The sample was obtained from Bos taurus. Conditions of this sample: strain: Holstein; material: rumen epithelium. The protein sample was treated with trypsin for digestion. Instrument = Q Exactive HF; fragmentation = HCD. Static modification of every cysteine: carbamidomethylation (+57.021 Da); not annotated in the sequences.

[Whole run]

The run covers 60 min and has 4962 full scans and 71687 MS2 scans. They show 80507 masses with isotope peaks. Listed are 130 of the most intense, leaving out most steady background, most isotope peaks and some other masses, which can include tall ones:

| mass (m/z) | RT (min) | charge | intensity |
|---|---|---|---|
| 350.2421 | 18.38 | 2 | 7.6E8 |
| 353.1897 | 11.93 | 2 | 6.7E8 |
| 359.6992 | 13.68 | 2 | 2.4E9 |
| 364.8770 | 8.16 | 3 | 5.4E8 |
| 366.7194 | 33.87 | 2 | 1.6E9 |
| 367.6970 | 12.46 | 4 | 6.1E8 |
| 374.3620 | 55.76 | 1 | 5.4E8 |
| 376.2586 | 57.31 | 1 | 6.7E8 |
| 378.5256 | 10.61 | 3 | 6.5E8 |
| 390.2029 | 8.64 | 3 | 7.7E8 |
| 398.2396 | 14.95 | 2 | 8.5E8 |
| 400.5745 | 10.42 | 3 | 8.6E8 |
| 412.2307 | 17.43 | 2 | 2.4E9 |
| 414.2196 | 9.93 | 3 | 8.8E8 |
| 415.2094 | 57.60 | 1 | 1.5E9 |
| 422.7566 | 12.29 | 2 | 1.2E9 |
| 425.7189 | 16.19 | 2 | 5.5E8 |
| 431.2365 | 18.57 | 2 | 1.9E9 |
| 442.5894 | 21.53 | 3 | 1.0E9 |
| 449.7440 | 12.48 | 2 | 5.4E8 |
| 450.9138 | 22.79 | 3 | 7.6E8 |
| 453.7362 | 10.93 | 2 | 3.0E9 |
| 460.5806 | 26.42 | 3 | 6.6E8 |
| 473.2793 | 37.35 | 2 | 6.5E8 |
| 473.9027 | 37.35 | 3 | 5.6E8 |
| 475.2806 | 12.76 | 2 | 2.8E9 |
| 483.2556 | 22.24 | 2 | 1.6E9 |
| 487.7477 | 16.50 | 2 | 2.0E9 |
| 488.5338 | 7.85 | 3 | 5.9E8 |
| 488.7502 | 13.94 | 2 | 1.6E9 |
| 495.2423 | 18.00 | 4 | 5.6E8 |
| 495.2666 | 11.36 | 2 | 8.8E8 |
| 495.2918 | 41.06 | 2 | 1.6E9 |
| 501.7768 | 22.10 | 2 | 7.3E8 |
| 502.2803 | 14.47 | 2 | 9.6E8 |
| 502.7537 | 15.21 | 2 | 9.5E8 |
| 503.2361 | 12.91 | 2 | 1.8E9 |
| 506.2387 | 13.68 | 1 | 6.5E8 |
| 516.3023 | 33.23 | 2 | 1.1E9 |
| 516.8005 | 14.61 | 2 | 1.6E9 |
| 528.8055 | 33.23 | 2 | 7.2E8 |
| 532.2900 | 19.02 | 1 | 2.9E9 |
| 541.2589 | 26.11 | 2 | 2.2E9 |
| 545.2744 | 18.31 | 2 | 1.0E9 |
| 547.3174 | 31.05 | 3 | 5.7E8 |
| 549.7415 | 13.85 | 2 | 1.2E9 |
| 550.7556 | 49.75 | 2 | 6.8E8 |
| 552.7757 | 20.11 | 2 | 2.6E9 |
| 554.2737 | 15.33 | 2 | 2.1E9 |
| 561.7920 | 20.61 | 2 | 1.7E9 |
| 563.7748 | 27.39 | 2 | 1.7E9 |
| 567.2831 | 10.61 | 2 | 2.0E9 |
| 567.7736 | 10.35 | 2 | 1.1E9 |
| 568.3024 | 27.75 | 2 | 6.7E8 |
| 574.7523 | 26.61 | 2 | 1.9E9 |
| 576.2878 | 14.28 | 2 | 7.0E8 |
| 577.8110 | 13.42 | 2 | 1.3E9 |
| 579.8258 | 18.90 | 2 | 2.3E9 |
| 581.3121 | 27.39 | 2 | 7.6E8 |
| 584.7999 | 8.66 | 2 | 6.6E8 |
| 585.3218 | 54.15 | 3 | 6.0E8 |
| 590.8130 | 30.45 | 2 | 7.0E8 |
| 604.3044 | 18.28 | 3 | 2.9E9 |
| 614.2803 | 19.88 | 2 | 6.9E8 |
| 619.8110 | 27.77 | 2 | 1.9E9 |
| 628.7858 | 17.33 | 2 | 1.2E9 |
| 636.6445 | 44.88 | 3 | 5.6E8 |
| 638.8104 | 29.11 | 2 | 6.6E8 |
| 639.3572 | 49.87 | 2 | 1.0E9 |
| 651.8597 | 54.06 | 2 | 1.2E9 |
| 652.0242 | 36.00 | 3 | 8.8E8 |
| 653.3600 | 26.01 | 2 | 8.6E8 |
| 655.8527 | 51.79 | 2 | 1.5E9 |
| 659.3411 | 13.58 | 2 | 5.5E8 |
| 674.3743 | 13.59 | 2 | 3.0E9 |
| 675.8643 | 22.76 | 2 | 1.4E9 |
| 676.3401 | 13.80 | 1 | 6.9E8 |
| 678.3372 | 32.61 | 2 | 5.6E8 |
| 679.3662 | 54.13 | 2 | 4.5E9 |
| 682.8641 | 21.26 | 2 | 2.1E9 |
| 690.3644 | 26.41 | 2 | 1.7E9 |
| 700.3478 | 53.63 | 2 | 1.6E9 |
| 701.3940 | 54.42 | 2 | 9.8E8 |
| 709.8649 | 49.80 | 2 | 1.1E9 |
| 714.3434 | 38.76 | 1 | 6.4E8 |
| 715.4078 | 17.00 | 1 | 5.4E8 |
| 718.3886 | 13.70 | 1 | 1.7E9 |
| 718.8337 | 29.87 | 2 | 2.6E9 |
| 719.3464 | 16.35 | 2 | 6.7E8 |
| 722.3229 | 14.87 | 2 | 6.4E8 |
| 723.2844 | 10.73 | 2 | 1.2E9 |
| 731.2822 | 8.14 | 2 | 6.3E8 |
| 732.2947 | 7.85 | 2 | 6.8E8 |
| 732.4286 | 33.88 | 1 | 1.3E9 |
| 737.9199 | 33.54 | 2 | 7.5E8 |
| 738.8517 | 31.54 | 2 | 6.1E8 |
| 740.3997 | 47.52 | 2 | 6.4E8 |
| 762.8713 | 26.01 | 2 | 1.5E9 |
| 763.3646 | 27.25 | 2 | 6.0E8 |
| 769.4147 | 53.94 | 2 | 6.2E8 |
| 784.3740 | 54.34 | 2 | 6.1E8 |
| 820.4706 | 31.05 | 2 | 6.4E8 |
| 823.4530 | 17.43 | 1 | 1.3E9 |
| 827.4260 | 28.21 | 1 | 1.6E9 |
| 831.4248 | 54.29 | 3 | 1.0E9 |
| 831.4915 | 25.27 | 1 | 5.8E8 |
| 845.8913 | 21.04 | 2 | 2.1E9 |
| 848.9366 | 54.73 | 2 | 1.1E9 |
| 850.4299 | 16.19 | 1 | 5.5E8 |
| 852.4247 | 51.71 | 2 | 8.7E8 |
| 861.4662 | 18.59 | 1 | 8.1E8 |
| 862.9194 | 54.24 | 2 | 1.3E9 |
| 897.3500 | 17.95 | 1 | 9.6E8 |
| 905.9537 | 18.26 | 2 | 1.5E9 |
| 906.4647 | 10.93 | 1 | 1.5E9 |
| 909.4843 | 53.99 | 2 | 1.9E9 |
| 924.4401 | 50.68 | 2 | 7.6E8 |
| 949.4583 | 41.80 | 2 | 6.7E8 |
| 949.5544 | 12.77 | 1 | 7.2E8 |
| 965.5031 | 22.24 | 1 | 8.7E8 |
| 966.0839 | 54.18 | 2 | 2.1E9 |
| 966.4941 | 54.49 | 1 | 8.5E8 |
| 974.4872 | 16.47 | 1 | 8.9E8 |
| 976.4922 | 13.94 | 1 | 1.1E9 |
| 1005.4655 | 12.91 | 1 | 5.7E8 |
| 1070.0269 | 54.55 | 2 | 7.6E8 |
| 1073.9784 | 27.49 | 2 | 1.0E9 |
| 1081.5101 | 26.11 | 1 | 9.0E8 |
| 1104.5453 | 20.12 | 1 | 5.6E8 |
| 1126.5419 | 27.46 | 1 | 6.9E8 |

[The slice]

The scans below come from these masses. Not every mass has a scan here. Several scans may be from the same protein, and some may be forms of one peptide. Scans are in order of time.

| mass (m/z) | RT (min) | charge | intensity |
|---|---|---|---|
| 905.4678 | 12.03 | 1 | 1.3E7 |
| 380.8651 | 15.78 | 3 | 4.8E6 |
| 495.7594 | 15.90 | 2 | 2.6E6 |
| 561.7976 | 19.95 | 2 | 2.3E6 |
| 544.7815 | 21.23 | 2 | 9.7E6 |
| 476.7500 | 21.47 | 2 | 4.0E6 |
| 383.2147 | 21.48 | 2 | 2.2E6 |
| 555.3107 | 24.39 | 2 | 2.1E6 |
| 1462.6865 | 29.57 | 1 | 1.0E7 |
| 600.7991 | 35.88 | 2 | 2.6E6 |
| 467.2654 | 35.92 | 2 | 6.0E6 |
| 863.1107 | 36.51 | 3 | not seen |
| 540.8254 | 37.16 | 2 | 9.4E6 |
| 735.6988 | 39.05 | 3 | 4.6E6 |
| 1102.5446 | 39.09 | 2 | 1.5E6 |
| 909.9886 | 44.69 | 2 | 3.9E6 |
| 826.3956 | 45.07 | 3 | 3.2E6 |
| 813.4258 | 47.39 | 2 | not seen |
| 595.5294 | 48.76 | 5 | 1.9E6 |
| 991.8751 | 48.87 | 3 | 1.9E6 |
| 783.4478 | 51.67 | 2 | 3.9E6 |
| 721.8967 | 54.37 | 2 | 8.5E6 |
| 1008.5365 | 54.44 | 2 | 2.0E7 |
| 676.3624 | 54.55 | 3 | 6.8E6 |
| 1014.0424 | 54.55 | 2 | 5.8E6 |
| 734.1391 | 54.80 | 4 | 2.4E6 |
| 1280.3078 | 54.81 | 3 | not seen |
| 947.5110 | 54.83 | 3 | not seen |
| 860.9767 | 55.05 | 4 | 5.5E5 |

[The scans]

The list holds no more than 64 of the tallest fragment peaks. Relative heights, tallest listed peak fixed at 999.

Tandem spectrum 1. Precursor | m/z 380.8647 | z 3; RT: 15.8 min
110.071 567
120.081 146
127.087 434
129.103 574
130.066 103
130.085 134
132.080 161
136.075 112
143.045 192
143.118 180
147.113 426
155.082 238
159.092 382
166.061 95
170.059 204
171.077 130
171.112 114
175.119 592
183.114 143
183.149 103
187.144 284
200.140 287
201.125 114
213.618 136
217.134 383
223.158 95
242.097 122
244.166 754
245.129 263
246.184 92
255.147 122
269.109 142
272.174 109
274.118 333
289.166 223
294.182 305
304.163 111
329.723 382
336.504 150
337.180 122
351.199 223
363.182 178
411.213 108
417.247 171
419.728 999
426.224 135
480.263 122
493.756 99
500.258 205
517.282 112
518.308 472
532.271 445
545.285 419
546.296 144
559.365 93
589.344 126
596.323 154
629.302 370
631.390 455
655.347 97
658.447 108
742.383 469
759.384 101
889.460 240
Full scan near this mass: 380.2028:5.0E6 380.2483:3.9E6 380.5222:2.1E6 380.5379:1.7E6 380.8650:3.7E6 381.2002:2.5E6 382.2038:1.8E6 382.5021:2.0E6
Matched peaks:
ion	m/z
y1 +R	175.12
y4 +HST	500.26
y5 +E	629.30
y6 +I	742.38
y7 +F	889.46
y8 2+ +P	493.76
b2 +GP	155.08
y6-NH3 2+	363.18
a2	127.09
imm. H	110.07
imm. F	120.08
Sequences that fit: {"GPPFIEHSTR": "high"}
Source protein: Epiplakin 1 (EPPK1, A0A3Q1LMV9)

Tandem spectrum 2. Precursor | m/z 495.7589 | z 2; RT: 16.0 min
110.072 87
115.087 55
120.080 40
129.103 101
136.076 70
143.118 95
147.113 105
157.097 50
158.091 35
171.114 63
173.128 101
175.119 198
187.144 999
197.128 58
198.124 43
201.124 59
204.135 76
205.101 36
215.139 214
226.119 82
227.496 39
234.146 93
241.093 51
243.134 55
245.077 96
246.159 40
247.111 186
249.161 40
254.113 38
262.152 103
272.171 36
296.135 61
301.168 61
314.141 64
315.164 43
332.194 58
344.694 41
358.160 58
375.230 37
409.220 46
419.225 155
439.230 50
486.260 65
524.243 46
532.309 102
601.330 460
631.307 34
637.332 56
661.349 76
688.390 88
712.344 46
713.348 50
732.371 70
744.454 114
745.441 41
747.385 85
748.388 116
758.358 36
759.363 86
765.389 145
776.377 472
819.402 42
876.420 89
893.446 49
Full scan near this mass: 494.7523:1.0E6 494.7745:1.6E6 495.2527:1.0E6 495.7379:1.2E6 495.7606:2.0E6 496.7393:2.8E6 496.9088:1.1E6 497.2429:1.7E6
Matched peaks:
ion	m/z
y1 +K	147.11
y2 +G	204.14
y3 +Q	332.19
y4 +S	419.23
y5 +L	532.31
y6 +E	661.35
y7 +D	776.38
b2 +TL	215.14
y1-H2O	129.10
y3-NH3	315.16
b2-H2O	197.13
a2	187.14
LDE internal	358.16
Sequences that fit: {"TLDELSQGK": "high"}
Source protein: Epiplakin 1 (EPPK1, A0A3Q1LMV9)
Probably co-isolated: GGGSMPESLR/2 at m/z 495.74, with y1 175.12, y5 601.33, y6 732.37, y7 819.40, y8 876.42

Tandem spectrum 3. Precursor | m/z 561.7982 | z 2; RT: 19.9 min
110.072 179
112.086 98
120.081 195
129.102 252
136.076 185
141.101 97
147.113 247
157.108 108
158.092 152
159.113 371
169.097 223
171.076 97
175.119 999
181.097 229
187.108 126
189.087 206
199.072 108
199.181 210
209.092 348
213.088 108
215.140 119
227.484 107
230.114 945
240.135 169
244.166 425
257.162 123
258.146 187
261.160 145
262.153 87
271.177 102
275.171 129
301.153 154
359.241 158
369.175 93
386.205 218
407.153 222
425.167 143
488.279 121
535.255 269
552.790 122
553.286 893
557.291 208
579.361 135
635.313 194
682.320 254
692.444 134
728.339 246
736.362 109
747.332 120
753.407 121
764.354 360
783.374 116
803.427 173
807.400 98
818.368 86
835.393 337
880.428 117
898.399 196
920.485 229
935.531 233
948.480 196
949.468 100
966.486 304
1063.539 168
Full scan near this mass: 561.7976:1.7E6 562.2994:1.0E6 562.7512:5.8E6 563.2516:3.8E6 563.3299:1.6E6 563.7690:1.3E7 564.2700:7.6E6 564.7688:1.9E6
Matched peaks:
ion	m/z
y1 +R	175.12
y3 +AL	359.24
y4 +E	488.28
y7 +SVE	803.43
y8 +Y	966.49
b5	635.31
b6 +E	764.35
b7 +A	835.39
b8 +L	948.48
y1-H2O	157.11
y1-NH3	158.09
y2-NH3	271.18
y8-NH3	949.47
b6-NH3	747.33
b7-NH3	818.37
a6	736.36
a7	807.40
a8	920.49
p-H2O 2+	552.79
p-NH3 2+	553.29
imm. R-NH3	112.09
imm. Y	136.08
Sequences that fit: {"RYSVEEALR": "high"}
Source protein: Epiplakin 1 (EPPK1, A0A3Q1LMV9)
Probably co-isolated: EPDTFMEQK/2 at m/z 562.75, with y1 147.11, y2 275.17, y4 535.26, y5 682.32, y6 783.37, y7 898.40

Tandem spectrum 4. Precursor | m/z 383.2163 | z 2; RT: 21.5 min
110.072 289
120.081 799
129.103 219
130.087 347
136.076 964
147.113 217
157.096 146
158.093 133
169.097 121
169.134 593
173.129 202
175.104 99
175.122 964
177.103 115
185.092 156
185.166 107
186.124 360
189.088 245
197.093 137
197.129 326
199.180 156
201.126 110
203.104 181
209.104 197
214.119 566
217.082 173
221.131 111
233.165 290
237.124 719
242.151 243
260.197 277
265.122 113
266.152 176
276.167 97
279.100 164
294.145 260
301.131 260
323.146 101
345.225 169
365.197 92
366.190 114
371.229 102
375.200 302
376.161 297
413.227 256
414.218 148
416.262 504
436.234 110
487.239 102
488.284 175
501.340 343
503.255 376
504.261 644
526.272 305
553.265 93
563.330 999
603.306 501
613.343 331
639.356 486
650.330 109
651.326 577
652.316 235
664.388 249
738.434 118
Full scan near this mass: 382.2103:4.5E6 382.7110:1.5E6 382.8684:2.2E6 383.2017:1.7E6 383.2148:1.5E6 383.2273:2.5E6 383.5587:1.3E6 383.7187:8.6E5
Matched peaks:
ion	m/z
y1 +R	175.12
y3 +GL	345.23
y4 +A	416.26
y5 +F	563.33
y6 +T	664.39
b2 +TT	203.10
y1-NH3	158.09
b2-H2O	185.09
AGL internal	242.15
imm. F	120.08
Sequences that fit: {"TTFAGLR": "high"}
Source protein: Epiplakin 1 (EPPK1, A0A3Q1LMV9)

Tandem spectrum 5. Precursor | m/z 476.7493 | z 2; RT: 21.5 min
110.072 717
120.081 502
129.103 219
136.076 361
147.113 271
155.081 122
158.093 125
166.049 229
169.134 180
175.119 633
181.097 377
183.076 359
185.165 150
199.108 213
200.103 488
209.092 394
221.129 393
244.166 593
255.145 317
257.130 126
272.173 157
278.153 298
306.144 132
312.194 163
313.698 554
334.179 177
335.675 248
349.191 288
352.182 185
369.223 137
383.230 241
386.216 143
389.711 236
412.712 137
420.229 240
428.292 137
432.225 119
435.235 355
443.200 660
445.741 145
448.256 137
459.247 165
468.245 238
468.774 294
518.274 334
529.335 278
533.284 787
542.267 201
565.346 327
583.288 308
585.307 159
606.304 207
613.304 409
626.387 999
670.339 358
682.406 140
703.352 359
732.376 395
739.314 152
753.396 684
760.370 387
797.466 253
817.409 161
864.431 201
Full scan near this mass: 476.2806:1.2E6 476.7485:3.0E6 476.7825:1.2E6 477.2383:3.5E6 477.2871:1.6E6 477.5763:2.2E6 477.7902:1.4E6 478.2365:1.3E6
Matched peaks:
ion	m/z
y1 +K	147.11
y2 +M	278.15
y3 +A	349.19
y4 +A	420.23
y5 +Y	583.29
y7 +GL	753.40
b2 +AQ	200.10
y1-H2O	129.10
y8-NH3	864.43
b2-NH3	183.08
imm. Y	136.08
Sequences that fit: {"AQGLYAAMK": "high"}
Source protein: Epiplakin 1 (EPPK1, A0A3Q1LMV9)
Probably co-isolated: RGNDVAFHFNPR/3 at m/z 477.24, with y1 175.12, y2 272.17, y3 386.22, b4 443.20, y4 533.28, b5 542.27, b6 613.30, y5 670.34, b7 760.37, y6 817.41

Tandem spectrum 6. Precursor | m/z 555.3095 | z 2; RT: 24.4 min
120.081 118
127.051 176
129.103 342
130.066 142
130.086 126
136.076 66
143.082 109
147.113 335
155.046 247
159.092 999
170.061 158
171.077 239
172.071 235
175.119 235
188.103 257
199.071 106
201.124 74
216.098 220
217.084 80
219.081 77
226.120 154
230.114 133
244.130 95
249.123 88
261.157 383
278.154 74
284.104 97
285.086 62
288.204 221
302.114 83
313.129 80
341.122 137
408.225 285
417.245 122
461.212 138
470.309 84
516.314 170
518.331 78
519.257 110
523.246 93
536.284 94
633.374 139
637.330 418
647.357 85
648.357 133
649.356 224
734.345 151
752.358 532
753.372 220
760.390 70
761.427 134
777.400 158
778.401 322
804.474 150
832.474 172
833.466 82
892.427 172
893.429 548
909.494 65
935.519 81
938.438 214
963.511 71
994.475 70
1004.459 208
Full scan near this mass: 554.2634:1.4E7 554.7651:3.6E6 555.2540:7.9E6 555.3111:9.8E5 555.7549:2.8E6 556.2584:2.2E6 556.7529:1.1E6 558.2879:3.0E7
Matched peaks:
ion	m/z
y1 +K	147.11
y2 +M	278.15
b4	470.31
b5 +Y	633.37
b6 +Q	761.43
b7 +A	832.47
b8 +M	963.51
y1-H2O	129.10
y1-NH3	130.09
b7-NH3 2+	408.23
a7	804.47
a8	935.52
imm. Y	136.08
Sequences that fit: {"RLSLYQAMK": "fairly high"}
Source protein: Epiplakin 1 (EPPK1, A0A3Q1LMV9)

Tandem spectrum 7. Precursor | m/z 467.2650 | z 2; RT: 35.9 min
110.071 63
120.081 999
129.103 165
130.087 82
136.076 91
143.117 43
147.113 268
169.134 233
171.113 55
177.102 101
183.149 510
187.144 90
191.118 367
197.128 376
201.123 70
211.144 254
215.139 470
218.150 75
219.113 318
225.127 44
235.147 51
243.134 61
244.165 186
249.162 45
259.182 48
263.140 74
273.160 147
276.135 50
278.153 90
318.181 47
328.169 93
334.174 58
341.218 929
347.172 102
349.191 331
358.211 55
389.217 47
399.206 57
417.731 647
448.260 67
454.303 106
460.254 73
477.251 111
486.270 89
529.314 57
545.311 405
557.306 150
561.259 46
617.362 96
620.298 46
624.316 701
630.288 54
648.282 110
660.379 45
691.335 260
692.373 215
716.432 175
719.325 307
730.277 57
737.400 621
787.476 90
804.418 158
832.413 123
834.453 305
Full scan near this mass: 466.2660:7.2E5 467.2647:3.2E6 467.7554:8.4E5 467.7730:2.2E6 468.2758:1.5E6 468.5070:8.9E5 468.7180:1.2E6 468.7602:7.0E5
Matched peaks:
ion	m/z
y1 +K	147.11
y2 +M	278.15
y3 +A	349.19
y4 +Q	477.25
y5 +F	624.32
y6 +L	737.40
y7 +P	834.45
y7 2+	417.73
b2 +VP	197.13
y1-H2O	129.10
y1-NH3	130.09
a2	169.13
FQA internal	347.17
PLF internal	358.21
LFQ internal	389.22
LFQA internal	460.25
PLFQ internal	486.27
PLFQA internal	557.31
imm. F	120.08
Sequences that fit: {"VPLFQAMK": "high"}
Source protein: Epiplakin 1 (EPPK1, A0A3Q1LMV9)
Probably co-isolated: FAVYLPPK/2 at m/z 467.77, with b2 219.11, y2 244.17, b3 318.18, y3 341.22, y4 454.30, y5 617.36, y6 716.43, y7 787.48

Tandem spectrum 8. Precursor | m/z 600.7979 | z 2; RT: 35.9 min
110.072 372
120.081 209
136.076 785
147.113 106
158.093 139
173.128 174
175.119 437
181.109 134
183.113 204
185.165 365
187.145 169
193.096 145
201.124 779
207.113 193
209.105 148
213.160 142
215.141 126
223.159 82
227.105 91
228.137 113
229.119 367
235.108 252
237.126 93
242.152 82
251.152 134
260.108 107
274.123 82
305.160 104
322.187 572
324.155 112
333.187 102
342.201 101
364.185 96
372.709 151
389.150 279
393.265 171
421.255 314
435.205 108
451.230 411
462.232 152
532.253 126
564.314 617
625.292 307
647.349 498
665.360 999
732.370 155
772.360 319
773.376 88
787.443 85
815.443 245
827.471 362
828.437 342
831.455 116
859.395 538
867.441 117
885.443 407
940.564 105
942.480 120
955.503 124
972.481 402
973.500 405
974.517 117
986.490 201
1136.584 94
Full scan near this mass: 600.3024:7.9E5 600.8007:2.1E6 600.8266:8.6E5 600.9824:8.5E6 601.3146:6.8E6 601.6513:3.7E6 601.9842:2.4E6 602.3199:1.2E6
Matched peaks:
ion	m/z
y1 +R	175.12
y3 +AS	333.19
y4 +E	462.23
y5 +Y	625.29
y6 +F	772.36
y7 +S	859.40
y8 +L	972.48
b2 +EV	229.12
b3 +L	342.20
y1-NH3	158.09
a2	201.12
imm. F	120.08
imm. Y	136.08
Sequences that fit: {"EVLSFYEASR": "high"}
Source protein: Epiplakin 1 (EPPK1, A0A3Q1LMV9)
Probably co-isolated: LVAHPEPATGYTLEFR/3 at m/z 600.98, with b2 213.16, y2 322.19, b4 421.26, y3 451.23, y4 564.31, b6 647.35, y5 665.36, b8 815.44, y7 885.44, y8 986.49

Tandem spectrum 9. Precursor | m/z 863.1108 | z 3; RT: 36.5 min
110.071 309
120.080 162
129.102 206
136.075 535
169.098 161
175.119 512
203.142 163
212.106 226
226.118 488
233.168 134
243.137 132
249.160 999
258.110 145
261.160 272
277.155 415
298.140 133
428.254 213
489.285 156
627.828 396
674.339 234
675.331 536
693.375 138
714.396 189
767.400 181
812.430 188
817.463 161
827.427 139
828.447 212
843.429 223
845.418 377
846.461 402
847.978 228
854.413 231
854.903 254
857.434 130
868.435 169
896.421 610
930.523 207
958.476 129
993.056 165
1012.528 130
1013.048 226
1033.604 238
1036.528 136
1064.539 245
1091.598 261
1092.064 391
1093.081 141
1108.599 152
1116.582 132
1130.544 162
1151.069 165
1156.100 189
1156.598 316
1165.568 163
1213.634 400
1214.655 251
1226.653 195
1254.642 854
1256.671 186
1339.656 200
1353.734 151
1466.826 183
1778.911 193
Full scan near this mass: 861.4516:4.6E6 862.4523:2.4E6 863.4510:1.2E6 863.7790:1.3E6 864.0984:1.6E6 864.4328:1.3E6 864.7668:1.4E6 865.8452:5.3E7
Matched peaks:
ion	m/z
y6	714.40
y7 +E	843.43
y8 +D	958.48
y11 +PAK	1254.64
y11 2+	627.83
y12 +V	1353.73
y13 +L	1466.83
y19 2+	1012.53
y22 2+ +EGT	1156.10
b2 +YL	277.16
b22 2+	1156.60
y1-H2O	129.10
a2	249.16
p-NH3 3+	857.43
imm. Y	136.08
Sequences that fit: {"YLEGTGCIAGVLVPAKDEPGRQEK": "fairly high"}
Source protein: Epiplakin 1 (EPPK1, A0A3Q1LMV9)

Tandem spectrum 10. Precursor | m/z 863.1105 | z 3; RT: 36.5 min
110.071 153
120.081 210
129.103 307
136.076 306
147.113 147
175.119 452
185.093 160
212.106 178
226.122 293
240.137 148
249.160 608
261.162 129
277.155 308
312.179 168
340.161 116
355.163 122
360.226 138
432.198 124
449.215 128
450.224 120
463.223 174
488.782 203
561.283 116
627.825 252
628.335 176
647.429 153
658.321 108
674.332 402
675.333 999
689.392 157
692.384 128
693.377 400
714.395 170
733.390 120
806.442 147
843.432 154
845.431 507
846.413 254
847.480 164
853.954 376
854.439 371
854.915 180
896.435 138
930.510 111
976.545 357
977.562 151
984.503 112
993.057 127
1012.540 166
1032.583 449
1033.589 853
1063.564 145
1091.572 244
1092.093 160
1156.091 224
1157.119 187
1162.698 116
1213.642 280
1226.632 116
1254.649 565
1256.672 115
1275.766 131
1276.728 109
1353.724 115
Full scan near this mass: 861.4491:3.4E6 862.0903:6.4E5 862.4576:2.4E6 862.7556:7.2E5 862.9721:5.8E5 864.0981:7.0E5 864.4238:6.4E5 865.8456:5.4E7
The same precursor as scan 9 and at about the same time. Recurring here: scan 9's b2, y6, y7, y11, y11 2+, y12, y19 2+ and y22 2+.
Matched peaks:
ion	m/z
y1 +K	147.11
y6	714.40
y7 +E	843.43
y11	1254.65
y11 2+	627.83
y12 +V	1353.72
y16 2+	847.48
y19 2+ +GCI	1012.54
y21 2+ +GT	1091.57
y22 2+ +E	1156.09
b2 +YL	277.16
b4 +EG	463.22
y1-H2O	129.10
b16-H2O 2+	806.44
a2	249.16
imm. Y	136.08
Sequences that fit: {"YLEGTGCIAGVLVPAKDEPGRQEK": "fairly high"}
Source protein: Epiplakin 1 (EPPK1, A0A3Q1LMV9)

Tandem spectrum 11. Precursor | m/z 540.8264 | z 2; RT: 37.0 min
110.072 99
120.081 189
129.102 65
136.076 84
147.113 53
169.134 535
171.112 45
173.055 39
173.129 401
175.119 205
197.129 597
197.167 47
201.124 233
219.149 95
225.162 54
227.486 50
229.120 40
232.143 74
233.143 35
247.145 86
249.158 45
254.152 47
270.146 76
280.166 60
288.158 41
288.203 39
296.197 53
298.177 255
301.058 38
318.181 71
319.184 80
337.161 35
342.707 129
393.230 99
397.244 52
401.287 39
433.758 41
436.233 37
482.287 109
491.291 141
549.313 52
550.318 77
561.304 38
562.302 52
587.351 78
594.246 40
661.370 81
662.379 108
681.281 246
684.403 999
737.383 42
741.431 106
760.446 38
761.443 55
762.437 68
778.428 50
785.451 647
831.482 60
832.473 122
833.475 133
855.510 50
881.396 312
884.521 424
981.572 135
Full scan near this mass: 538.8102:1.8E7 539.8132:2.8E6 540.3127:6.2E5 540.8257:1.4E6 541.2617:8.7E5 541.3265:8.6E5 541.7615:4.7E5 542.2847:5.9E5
Matched peaks:
ion	m/z
y1 +R	175.12
y2 +L	288.20
y3 +L	401.29
y5 +GE	587.35
y6 +P	684.40
y6 2+	342.71
y7 +T	785.45
y7 2+	393.23
y8 +V	884.52
y9 +P	981.57
y9 2+	491.29
b2 +VP	197.13
b3 +V	296.20
b4 +T	397.24
y8-H2O 2+	433.76
y9-H2O 2+	482.29
a2	169.13
VT-CO internal	173.13
VT internal	201.12
PVT-H2O internal	280.17
PVT internal	298.18
Sequences that fit: {"VPVTPGELLR": "high"}
Source protein: Epiplakin 1 (EPPK1, A0A3Q1LMV9)

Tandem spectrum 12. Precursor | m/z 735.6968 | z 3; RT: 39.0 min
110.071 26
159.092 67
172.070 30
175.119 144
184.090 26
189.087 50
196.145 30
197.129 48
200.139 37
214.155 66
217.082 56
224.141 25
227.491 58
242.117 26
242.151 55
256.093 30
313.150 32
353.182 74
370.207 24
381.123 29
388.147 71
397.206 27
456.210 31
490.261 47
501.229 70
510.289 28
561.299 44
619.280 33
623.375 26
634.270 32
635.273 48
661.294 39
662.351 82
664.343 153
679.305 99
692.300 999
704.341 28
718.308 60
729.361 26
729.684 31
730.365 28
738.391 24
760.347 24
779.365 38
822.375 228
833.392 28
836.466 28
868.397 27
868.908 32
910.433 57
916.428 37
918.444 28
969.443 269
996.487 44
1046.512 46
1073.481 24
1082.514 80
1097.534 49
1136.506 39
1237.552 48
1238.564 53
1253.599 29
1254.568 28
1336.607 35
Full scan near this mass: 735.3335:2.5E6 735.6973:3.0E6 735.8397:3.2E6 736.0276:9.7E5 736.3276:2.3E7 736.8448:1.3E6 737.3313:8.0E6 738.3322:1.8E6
Matched peaks:
ion	m/z
y1 +R	175.12
y6	664.34
y7 +D	779.37
y8 +H	916.43
y10 +GY	1136.51
y11 +T	1237.55
y11 2+	619.28
y12 +V	1336.61
y13 2+ +A	704.34
y16 2+ +AEQ	868.40
b2 +QL	242.15
b3 +Q	370.21
b2-H2O	224.14
b3-NH3	353.18
a2	214.16
p-H2O 3+	729.36
p-NH3 3+	729.68
imm. H	110.07
y11 isotope	1238.56
Sequences that fit: {"QLQVAEQAVTGYHDPFSGTR picked at isotope +1": "medium", "QLQVAEQ(+0.98)AVTGYHDPFSGTR": "very low"}
Either deamidation, or the instrument picked a heavier isotope.
Source protein: Epiplakin 1 (EPPK1, A0A3Q1LMV9)

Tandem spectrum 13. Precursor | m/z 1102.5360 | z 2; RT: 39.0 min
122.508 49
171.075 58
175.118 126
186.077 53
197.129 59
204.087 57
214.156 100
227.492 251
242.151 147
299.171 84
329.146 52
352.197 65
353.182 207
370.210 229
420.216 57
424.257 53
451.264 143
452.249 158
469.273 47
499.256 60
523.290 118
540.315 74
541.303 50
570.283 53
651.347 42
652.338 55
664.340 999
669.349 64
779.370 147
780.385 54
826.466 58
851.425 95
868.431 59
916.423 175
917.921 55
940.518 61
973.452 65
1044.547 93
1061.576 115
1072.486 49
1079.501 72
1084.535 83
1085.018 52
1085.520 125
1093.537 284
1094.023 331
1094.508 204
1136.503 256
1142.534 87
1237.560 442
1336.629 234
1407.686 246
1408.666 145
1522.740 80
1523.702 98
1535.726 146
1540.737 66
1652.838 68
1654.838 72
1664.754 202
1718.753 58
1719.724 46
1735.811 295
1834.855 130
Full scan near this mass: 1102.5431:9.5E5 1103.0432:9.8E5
Matched peaks:
ion	m/z
y1 +R	175.12
y4 +SGT	420.22
y6 +PF	664.34
y7 +D	779.37
y8 +H	916.42
y9 +Y	1079.50
y10 +G	1136.50
y11 +T	1237.56
y12 +V	1336.63
y13 +A	1407.69
y14 +Q	1535.73
y15 +E	1664.75
y16 +A	1735.81
y17 +V	1834.86
b2 +QL	242.15
b3 +Q	370.21
b4 +V	469.27
b5 +A	540.32
b6 +E	669.35
b14	1540.74
y16-NH3	1718.75
y18-NH3 2+	973.45
b3-H2O	352.20
b3-NH3	353.18
b4-H2O	451.26
b4-NH3	452.25
b5-NH3	523.29
b6-H2O	651.35
b6-NH3	652.34
b7-NH3	780.39
b8-NH3	851.43
b13-NH3	1408.67
b14-H2O	1522.74
b14-NH3	1523.70
a2	214.16
p-H2O 2+	1093.54
p-NH3 2+	1094.02
QVA internal	299.17
AEQ internal	329.15
Sequences that fit: {"QLQVAEQAVTGYHDPFSGTR": "high"}
Source protein: Epiplakin 1 (EPPK1, A0A3Q1LMV9)

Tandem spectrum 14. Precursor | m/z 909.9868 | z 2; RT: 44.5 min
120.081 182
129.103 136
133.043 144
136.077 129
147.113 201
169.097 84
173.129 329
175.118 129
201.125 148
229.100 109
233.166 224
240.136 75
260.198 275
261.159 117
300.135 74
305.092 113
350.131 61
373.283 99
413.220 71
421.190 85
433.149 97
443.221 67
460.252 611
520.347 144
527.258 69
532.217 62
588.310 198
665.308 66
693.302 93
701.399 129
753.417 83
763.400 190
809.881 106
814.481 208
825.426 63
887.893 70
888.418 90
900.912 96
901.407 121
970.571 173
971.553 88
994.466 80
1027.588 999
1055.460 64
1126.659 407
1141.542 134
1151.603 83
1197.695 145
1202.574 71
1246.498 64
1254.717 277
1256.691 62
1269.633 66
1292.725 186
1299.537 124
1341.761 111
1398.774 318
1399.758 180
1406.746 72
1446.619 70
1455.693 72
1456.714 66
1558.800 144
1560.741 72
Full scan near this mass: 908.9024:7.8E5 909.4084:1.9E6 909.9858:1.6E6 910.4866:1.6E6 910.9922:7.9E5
Matched peaks:
ion	m/z
y1 +R	175.12
y4 +PST	460.25
y5 +Q	588.31
y6 +L	701.40
y7 +L	814.48
y9 +GV	970.57
y10 +G	1027.59
y11 +V	1126.66
y12 +A	1197.70
y13 +G	1254.72
y14 +S	1341.76
y15 +G	1398.77
y16 +C	1558.80
b2 +FL	261.16
b3 +C	421.19
b7	693.30
y4-NH3	443.22
a2	233.17
a7	665.31
CGS internal	305.09
imm. F	120.08
imm. C(cam)	133.04
Sequences that fit: {"FLCGSGAVGGVLLQPSTR": "high"}
Source protein: Epiplakin 1 (EPPK1, A0A3Q1LMV9)

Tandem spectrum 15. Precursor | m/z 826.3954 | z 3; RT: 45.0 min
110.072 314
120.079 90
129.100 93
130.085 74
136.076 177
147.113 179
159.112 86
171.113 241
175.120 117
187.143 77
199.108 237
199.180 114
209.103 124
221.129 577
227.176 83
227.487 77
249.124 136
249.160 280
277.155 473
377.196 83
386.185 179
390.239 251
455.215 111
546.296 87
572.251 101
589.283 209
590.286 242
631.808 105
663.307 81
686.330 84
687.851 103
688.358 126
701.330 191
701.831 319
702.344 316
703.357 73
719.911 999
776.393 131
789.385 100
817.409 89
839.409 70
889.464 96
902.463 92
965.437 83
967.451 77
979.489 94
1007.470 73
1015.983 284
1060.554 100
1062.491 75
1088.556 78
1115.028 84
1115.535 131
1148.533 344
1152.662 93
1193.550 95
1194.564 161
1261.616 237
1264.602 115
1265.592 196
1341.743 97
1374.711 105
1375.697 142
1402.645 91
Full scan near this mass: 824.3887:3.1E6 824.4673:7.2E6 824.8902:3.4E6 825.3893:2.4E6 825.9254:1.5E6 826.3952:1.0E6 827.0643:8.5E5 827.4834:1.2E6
Matched peaks:
ion	m/z
y1 +K	147.11
y5	663.31
y6 +L	776.39
y7 +L	889.46
y9 +AQ	1088.56
y14 2+	817.41
y17 2+ +DGQ	967.45
y18 2+ +P	1015.98
y20 2+ +PT	1115.03
b2 +TF	249.12
y1-H2O	129.10
y1-NH3	130.09
y18-NH3 2+	1007.47
a2	221.13
imm. H	110.07
imm. F	120.08
imm. Y	136.08
y20 2+ isotope	1115.54
Sequences that fit: {"TFPTPDGQGHTSYAQLLEQCVK": "fairly high"}
Source protein: Epiplakin 1 (EPPK1, A0A3Q1LMV9)

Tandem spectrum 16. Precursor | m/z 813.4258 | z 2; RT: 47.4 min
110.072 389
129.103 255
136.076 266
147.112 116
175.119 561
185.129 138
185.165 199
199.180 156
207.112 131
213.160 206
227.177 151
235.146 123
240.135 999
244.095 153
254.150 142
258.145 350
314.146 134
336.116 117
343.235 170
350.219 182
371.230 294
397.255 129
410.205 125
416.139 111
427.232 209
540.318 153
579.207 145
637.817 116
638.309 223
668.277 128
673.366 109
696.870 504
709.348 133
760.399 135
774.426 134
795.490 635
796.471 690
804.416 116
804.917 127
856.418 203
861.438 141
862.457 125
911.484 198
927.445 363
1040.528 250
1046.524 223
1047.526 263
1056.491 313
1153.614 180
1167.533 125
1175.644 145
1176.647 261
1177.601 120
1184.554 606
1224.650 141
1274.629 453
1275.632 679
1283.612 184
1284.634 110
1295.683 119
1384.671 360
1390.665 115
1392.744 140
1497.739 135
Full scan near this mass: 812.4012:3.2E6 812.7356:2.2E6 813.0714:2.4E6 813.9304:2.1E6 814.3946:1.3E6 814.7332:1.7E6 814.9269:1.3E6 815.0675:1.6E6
Matched peaks:
ion	m/z
y1 +R	175.12
y6	638.31
y7 +A	709.35
y8 +F	856.42
y9 +A	927.45
y10 +E	1056.49
y11 +Q	1184.55
y12 +V	1283.61
y13 +T	1384.67
y14 +L	1497.74
b3 +KLT	343.24
y11-NH3	1167.53
p-H2O 2+	804.42
p-NH3 2+	804.92
Sequences that fit: {"KLTVQEAFAAGMFGR": "high"}
Source protein: Epiplakin 1 (EPPK1, A0A3Q1LMV9)
Probably co-isolated: ASVLIVYGDQDPMGQTSFEHLK/3 at m/z 812.40, with y1 147.11, b3 258.15, b4 371.23, y3 397.26, y5 673.37, y6 760.40, y9 1046.52, y11 1274.63

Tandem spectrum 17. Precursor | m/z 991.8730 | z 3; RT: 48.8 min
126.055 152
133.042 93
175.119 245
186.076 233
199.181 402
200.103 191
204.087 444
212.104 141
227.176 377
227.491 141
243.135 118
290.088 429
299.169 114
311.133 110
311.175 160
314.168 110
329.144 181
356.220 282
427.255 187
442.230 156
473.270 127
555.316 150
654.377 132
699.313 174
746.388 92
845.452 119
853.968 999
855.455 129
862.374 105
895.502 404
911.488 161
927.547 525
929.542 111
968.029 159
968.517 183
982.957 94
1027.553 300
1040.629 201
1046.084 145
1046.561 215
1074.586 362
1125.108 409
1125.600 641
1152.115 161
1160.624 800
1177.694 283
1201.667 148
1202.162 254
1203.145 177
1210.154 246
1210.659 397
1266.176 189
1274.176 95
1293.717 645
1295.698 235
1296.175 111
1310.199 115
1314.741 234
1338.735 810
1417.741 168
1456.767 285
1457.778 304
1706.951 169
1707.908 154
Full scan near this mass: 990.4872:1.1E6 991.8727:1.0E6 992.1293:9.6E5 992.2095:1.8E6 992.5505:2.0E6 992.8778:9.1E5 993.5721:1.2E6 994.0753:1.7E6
Matched peaks:
ion	m/z
y1 +R	175.12
y8	927.55
y9 +L	1040.63
y10 +H	1177.69
y11 +H	1314.74
y15	1706.95
y15 2+	853.97
y16 2+ +D	911.49
y17 2+ +I	968.03
y19 2+ +GV	1046.08
y20 2+ +G	1074.59
y21 2+ +T	1125.11
y22 2+ +A	1160.62
y23 2+ +V	1210.15
y24 2+ +Q	1274.18
b2 +LL	227.18
b3 +E	356.22
b4 +A	427.26
b5 +Q	555.32
b6 +V	654.38
y15-NH3 2+	845.45
y22-NH3 2+	1152.12
a2	199.18
AQ internal	200.10
LE internal	243.14
EAQ internal	329.14
LEAQ internal	442.23
y23 2+ isotope	1210.66
Sequences that fit: {"LLEAQVATGGVIDPTGHHHLPMLVALQR": "high"}
Source protein: Epiplakin 1 (EPPK1, A0A3Q1LMV9)

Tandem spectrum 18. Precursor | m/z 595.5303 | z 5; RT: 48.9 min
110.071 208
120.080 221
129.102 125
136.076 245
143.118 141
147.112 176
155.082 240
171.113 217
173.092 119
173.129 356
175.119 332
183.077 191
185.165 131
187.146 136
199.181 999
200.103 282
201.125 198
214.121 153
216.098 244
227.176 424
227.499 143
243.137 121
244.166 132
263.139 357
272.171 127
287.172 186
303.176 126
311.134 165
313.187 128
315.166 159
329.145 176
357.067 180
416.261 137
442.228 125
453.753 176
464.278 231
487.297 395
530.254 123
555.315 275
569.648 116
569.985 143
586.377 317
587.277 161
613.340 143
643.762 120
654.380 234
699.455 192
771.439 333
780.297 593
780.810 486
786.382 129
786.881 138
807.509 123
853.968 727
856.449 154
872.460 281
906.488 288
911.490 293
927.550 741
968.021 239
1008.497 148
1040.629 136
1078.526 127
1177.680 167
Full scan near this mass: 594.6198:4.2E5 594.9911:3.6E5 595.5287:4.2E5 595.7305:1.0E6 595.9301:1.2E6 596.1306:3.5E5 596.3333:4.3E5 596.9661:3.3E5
The same neutral mass as scan 17, at another charge and at about the same time. Recurring here: that scan's b6, y1, y8, y9, y10, y15 2+, y16 2+ and y17 2+.
Matched peaks:
ion	m/z
y1 +R	175.12
y2 +Q	303.18
y3 +L	416.26
y4 +A	487.30
y5 +V	586.38
y6 +L	699.46
y8 +PM	927.55
y8 2+	464.28
y9 +L	1040.63
y10 +H	1177.68
y15 2+	853.97
y15 3+	569.65
y16 2+ +D	911.49
y17 2+ +I	968.02
b2 +LL	227.18
b5 +EAQ	555.32
b6 +V	654.38
a2	199.18
VA-CO internal	143.12
AT-H2O internal	155.08
VA internal	171.11
AT internal	173.09
AQ internal	200.10
GGV internal	214.12
TGG internal	216.10
LE internal	243.14
EAQ-H2O internal	311.13
ALQ internal	313.19
TGGV internal	315.17
EAQ internal	329.15
LEAQ internal	442.23
imm. H	110.07
y15 3+ isotope	569.99
Sequences that fit: {"LLEAQVATGGVIDPTGHHHLPMLVALQR": "high"}
Source protein: Epiplakin 1 (EPPK1, A0A3Q1LMV9)

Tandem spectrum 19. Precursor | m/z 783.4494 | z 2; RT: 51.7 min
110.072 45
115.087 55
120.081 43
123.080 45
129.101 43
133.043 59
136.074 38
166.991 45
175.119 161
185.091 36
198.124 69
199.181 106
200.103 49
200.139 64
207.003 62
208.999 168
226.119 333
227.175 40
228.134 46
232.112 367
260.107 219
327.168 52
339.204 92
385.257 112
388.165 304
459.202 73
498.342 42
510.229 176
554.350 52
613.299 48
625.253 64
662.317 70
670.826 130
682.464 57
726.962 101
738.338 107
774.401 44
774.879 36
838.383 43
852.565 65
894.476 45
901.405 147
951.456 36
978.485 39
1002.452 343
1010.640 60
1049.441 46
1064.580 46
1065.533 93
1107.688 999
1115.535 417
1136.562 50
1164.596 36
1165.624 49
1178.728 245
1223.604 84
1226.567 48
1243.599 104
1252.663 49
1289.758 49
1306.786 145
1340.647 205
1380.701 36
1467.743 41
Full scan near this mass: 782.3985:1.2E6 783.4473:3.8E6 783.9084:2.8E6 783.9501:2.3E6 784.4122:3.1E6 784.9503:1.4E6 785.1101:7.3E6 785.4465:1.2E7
Matched peaks:
ion	m/z
y1 +R	175.12
y3 +PL	385.26
y4 +L	498.34
y6 +AL	682.46
y8 +GL	852.57
y10 +GT	1010.64
y11 +P	1107.69
y11 2+	554.35
y12 +A	1178.73
y13 +Q	1306.79
b2 +CV	260.11
b3 +Q	388.17
b4 +A	459.20
y13-NH3	1289.76
b12-NH3	1164.60
a1	133.04
a2	232.11
LL-CO internal	199.18
QA internal	200.10
VQ-CO internal	200.14
APG internal	226.12
LL internal	227.18
VQ internal	228.13
APGT internal	327.17
Sequences that fit: {"CVQAPGTGLALLPLR": "high"}
Source protein: Epiplakin 1 (EPPK1, A0A3Q1LMV9)

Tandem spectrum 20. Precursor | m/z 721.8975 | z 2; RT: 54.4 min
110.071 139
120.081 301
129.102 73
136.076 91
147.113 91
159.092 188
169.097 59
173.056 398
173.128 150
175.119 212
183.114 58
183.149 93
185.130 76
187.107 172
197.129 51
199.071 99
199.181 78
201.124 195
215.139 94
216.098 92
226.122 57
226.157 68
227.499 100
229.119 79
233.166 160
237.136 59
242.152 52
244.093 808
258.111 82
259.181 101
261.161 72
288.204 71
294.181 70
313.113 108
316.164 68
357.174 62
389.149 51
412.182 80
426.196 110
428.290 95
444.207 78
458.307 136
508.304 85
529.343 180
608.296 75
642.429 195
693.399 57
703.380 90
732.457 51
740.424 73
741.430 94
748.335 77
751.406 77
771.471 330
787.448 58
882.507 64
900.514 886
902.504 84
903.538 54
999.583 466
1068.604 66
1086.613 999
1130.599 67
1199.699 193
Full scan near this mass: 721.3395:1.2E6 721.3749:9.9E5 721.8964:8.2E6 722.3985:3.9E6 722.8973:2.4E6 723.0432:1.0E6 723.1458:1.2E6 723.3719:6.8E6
Matched peaks:
ion	m/z
y1 +R	175.12
y2 +L	288.20
y4 +AV	458.31
y5 +A	529.34
y6 +L	642.43
y7 +E	771.47
y8 +E	900.51
y9 +V	999.58
y10 +S	1086.61
y11 +L	1199.70
b2 +DG	173.06
b3 +A	244.09
b4 +L	357.17
b5 +S	444.21
y8-H2O	882.51
y10-H2O	1068.60
b5-H2O	426.20
a3	216.10
SV-H2O internal	169.10
LS-CO internal	173.13
LS-H2O internal	183.11
AL internal	185.13
SV internal	187.11
LS internal	201.12
VE internal	229.12
GAL internal	242.15
Sequences that fit: {"DGALSVEELAAVLR": "high"}
Source protein: Epiplakin 1 (EPPK1, A0A3Q1LMV9)

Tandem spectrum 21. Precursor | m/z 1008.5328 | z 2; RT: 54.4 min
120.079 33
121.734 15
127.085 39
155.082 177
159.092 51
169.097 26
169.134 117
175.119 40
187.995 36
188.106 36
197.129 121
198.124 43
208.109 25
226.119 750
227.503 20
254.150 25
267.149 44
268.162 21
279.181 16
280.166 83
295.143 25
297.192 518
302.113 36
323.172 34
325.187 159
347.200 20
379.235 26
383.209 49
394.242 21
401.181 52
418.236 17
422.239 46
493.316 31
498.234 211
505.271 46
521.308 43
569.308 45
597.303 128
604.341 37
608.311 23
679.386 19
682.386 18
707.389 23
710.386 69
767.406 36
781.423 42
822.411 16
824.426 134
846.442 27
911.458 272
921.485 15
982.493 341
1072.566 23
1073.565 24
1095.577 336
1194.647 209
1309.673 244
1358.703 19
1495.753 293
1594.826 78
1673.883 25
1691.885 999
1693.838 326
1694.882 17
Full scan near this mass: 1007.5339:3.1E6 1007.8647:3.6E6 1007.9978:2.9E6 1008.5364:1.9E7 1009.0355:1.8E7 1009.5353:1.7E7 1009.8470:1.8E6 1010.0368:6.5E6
Matched peaks:
ion	m/z
y1 +R	175.12
y3 +AT	347.20
y4 +A	418.24
y5 +S	505.27
y6 +V	604.34
y7 +Y	767.41
y8 +G	824.43
y9 +S	911.46
y10 +A	982.49
y11 +L	1095.58
y12 +V	1194.65
y13 +D	1309.67
y14 +W	1495.75
y15 +V	1594.83
y16 +P	1691.89
y16 2+	846.44
b2 +GP	155.08
b3 +A	226.12
b4 +V	325.19
b5 +P	422.24
b6 +V	521.31
b7 +W	707.39
b8 +D	822.41
b9 +V	921.49
y16-H2O	1673.88
b3-H2O	208.11
a2	127.09
a3	198.12
a4	297.19
a5	394.24
a6	493.32
PA internal	169.10
VP-CO internal	169.13
VP internal	197.13
WD internal	302.11
PVW internal	383.21
VWD internal	401.18
PVWD internal	498.23
PVWDV internal	597.30
PVWDVL internal	710.39
imm. W	159.09
Sequences that fit: {"GPAVPVWDVLASGYVSAATR": "high"}
Source protein: Epiplakin 1 (EPPK1, A0A3Q1LMV9)

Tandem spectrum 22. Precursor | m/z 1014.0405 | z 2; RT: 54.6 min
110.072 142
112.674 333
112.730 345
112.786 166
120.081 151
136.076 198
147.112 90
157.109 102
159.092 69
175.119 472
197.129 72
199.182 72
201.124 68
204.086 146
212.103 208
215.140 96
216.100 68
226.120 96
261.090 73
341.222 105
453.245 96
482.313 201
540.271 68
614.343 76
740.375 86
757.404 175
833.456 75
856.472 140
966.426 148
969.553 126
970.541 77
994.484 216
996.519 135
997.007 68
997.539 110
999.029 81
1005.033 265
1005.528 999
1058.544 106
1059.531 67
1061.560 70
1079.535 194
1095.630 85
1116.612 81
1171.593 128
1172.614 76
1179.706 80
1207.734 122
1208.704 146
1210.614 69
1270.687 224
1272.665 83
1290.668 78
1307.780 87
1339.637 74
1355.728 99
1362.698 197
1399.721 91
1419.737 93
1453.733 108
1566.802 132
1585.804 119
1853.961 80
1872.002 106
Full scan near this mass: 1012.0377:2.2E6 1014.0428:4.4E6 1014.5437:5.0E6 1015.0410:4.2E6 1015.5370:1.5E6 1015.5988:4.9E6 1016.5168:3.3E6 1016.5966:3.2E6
Matched peaks:
ion	m/z
y1 +R	175.12
y9	1058.54
y10 +L	1171.59
y11 +V	1270.69
y12 +E	1399.72
y13 +W	1585.80
b6	757.40
b7 +V	856.47
b8 +L	969.55
b9 +F	1116.61
b11 +SS	1290.67
b12 +Y	1453.73
b13 +L	1566.80
y1-H2O	157.11
y16-NH3	1853.96
b6-NH3	740.38
b11-H2O	1272.67
p-H2O 2+	1005.03
p-NH3 2+	1005.53
LS internal	201.12
SQ internal	216.10
imm. F	120.08
imm. Y	136.08
imm. W	159.09
Sequences that fit: {"RVSVWEVLFSSYLSQAR": "high"}
Source protein: Epiplakin 1 (EPPK1, A0A3Q1LMV9)

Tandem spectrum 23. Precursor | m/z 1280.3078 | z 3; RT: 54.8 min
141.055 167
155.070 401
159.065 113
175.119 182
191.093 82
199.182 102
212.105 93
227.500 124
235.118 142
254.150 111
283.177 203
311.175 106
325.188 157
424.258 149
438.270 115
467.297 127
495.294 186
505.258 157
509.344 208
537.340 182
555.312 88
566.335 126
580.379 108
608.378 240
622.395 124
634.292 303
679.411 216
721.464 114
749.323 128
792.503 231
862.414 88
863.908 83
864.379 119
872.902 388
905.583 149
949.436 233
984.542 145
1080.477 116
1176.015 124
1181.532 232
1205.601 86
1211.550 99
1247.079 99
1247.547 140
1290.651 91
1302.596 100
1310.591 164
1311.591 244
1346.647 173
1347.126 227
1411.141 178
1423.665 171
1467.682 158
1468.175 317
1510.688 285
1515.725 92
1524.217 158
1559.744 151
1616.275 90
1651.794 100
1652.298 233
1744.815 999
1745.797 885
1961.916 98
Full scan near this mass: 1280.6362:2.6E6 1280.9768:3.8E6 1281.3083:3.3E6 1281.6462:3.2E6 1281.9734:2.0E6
Matched peaks:
ion	m/z
y1 +R	175.12
y4 +AVC	505.26
y5 +E	634.29
y6 +D	749.32
y7 +L	862.41
y8 +S	949.44
y9 +M	1080.48
y10 +T	1181.53
y11 +E	1310.59
y12 +L	1423.67
y13 +S	1510.69
y15 +PH	1744.82
y15 2+	872.90
y21 2+	1176.02
y22 2+ +A	1211.55
y23 2+ +A	1247.08
y26 2+ +EAQ	1411.14
y27 2+ +L	1467.68
y28 2+ +L	1524.22
y29 2+ +A	1559.74
y30 2+ +L	1616.28
y31 2+ +A	1651.79
b5	438.27
b6 +V	537.34
b7 +A	608.38
b8 +L	721.46
b9 +A	792.50
b10 +L	905.58
y15-H2O 2+	863.91
y15-NH3 2+	864.38
y24-NH3 2+	1302.60
y28-NH3 2+	1515.73
a2	199.18
a6	509.34
a7	580.38
GPG internal	212.11
PH internal	235.12
PGV internal	254.15
GPGV internal	311.18
LGPG internal	325.19
y11 isotope	1311.59
y27 2+ isotope	1468.18
y31 2+ isotope	1652.30
Sequences that fit: {"LLGPGVALALLEAQAATGTMTDPHSLETMSLDEAVCR": "high"}
Source protein: Epiplakin 1 (EPPK1, A0A3Q1LMV9)

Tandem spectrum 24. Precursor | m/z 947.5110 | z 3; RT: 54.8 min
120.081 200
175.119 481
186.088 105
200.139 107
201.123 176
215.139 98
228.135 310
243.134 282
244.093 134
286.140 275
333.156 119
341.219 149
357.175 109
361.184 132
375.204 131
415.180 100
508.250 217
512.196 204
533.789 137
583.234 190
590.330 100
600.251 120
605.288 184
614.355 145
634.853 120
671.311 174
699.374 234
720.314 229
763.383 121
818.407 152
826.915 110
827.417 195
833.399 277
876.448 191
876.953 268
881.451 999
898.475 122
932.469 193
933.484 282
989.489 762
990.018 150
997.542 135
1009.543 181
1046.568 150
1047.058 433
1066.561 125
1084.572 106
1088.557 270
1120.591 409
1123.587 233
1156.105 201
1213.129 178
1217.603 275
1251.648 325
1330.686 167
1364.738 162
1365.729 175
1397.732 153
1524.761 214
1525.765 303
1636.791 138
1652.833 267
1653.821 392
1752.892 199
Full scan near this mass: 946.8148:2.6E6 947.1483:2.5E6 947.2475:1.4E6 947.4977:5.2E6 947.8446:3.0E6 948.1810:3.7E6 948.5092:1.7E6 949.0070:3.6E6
Matched peaks:
ion	m/z
y1 +R	175.12
y5	605.29
y6 +D	720.31
y7 +L	833.40
y8 +V	932.47
y9 +G	989.49
y10 +V	1088.56
y11 +E	1217.60
y12 +L	1330.69
b2 +IT	215.14
b9	898.48
b10 +V	997.54
b11 +S	1084.57
b13 2+ +LA	634.85
b14 +E	1397.73
b14 2+	699.37
b11-H2O	1066.56
b11-H2O 2+	533.79
b12-H2O 2+	590.33
GGA internal	186.09
LGG internal	228.14
EVG internal	286.14
imm. F	120.08
Sequences that fit: {"ITFHTLGGAVSLAELLEVGVLDEETAR": "high"}
Source protein: Epiplakin 1 (EPPK1, A0A3Q1LMV9)

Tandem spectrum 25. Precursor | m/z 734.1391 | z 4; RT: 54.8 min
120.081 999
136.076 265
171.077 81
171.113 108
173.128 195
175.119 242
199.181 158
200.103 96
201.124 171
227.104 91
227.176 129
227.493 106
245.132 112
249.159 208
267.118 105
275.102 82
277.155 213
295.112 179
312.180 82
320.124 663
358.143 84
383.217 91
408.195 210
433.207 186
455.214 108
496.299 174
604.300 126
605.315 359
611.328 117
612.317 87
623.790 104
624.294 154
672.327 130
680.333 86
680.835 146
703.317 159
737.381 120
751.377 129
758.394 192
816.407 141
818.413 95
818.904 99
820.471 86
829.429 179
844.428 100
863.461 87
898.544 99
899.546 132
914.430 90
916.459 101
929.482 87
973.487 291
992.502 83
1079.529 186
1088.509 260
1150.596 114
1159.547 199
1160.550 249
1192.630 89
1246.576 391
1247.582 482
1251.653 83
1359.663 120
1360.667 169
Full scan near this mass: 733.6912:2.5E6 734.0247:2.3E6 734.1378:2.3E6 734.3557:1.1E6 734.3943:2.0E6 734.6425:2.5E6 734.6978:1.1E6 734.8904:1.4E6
Matched peaks:
ion	m/z
y5	605.32
y10	1150.60
y11 +T	1251.65
y17 3+	612.32
b2 +GL	171.11
y6-NH3	703.32
y7-NH3	816.41
y8-NH3	929.48
imm. F	120.08
Sequences that fit: {"GLIPMGFAAQLLEAQAATGFLLDPHSHK": "low"}
Source protein: Epiplakin 1 (EPPK1, A0A3Q1LMV9), if the peptide is right
Probably co-isolated: DGFLMYLLSADGSAFDLAHR/3 at m/z 733.69, with y1 175.12, y2 312.18, b3 320.12, y3 383.22, b4 433.21, y4 496.30, y5 611.33, y6 758.39, y7 829.43, y8 916.46, y9 973.49, y10 1088.51, y11 1159.55, y12 1246.58, y13 1359.66

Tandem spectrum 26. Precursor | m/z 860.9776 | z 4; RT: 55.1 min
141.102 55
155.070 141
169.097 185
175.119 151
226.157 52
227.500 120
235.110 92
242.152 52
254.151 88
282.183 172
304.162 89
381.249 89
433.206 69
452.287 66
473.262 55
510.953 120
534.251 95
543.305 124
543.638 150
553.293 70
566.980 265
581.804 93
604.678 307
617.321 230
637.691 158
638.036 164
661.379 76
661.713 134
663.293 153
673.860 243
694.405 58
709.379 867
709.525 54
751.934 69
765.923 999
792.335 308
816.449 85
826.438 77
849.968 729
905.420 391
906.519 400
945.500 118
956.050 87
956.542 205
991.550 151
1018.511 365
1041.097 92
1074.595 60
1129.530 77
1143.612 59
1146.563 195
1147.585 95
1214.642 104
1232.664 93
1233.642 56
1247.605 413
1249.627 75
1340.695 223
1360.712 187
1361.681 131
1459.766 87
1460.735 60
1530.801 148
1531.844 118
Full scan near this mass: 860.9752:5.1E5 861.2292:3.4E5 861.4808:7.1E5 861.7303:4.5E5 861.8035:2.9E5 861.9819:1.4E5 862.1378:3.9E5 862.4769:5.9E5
Matched peaks:
ion	m/z
y1 +R	175.12
y2 +E	304.16
y3 +E	433.21
y4 +T	534.25
y5 +E	663.29
y6 +E	792.34
y7 +I	905.42
y8 +L	1018.51
y9 +Q	1146.56
y10 +T	1247.61
y11 +L	1360.71
y12 +V	1459.77
y13 +A	1530.80
b7	826.44
b10 2+ +HAA	553.29
b11 2+ +G	581.80
b12 +A	1233.64
b12 2+	617.32
b13 2+ +L	673.86
b14 2+ +A	709.38
b14 3+	473.26
b15 2+ +L	765.92
b15 3+	510.95
b16 3+ +P	543.31
b17 2+ +A	849.97
b17 3+	566.98
b18 2+ +L	906.52
b18 3+	604.68
b19 2+ +V	956.05
b19 3+	637.69
b20 2+ +A	991.55
b20 3+	661.38
b21 2+ +V	1041.10
b21 3+	694.41
y9-NH3	1129.53
b8-H2O	945.50
PA-CO internal	141.10
PA internal	169.10
QL internal	242.15
ALP internal	282.18
PALV internal	381.25
PALVA internal	452.29
b16 3+ isotope	543.64
b20 3+ isotope	661.71
Sequences that fit: {"RDELLAQHAAGALALPALVAVLTQLIEETEER": "high"}
Source protein: Epiplakin 1 (EPPK1, A0A3Q1LMV9)

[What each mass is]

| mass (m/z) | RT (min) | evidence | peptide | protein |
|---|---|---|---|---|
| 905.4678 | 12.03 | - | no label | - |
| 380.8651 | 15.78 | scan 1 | GPPFIEHSTR | EPPK1 |
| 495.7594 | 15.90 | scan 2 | TLDELSQGK | EPPK1 |
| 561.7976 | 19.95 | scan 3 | RYSVEEALR | EPPK1 |
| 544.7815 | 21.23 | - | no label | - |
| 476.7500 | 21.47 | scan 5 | AQGLYAAMK | EPPK1 |
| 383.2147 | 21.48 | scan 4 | TTFAGLR | EPPK1 |
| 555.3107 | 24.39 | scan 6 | RLSLYQAMK | EPPK1 |
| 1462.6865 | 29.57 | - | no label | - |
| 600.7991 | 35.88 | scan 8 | EVLSFYEASR | EPPK1 |
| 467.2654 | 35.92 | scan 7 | VPLFQAMK | EPPK1 |
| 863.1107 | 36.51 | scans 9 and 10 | YLEGTGCIAGVLVPAKDEPGRQEK | EPPK1 |
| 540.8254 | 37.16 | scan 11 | VPVTPGELLR | EPPK1 |
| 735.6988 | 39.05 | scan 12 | QLQVAEQAVTGYHDPFSGTR picked at isotope +1 (uncertain) | EPPK1 |
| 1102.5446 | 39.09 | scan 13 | QLQVAEQAVTGYHDPFSGTR | EPPK1 |
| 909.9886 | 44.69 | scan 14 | FLCGSGAVGGVLLQPSTR | EPPK1 |
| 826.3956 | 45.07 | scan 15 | TFPTPDGQGHTSYAQLLEQCVK | EPPK1 |
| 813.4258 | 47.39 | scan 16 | KLTVQEAFAAGMFGR | EPPK1 |
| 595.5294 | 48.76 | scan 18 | LLEAQVATGGVIDPTGHHHLPMLVALQR | EPPK1 |
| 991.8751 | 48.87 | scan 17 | LLEAQVATGGVIDPTGHHHLPMLVALQR | EPPK1 |
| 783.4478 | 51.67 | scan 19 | CVQAPGTGLALLPLR | EPPK1 |
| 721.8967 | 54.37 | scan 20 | DGALSVEELAAVLR | EPPK1 |
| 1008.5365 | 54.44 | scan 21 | GPAVPVWDVLASGYVSAATR | EPPK1 |
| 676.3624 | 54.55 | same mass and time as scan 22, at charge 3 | RVSVWEVLFSSYLSQAR | EPPK1 |
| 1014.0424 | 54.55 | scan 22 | RVSVWEVLFSSYLSQAR | EPPK1 |
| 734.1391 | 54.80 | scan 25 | GLIPMGFAAQLLEAQAATGFLLDPHSHK (uncertain) | EPPK1, if the peptide is right |
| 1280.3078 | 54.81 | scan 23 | LLGPGVALALLEAQAATGTMTDPHSLETMSLDEAVCR | EPPK1 |
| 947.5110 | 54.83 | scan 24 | ITFHTLGGAVSLAELLEVGVLDEETAR | EPPK1 |
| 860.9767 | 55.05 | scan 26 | RDELLAQHAAGALALPALVAVLTQLIEETEER | EPPK1 |

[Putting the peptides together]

- Scans 1, 2, 3, 4, 5, 6, 7, 8, 9, 10, 11, 12, 13, 14, 15, 16, 17, 18, 19, 20, 21, 22, 23, 24 and 26: 22 peptides of Epiplakin 1 (EPPK1, A0A3Q1LMV9). These scans cover residues 53-61, 217-258, 354-381, 479-488, 533-546, 558-574, 661-669, 925-951, 954-990, 1039-1066, 1082-1103, 1542-1550, 1621-1635, 1907-1916, 2217-2240, 2524-2543 and 2634-2682 of its 3449 residues. Scan 25 may belong here too.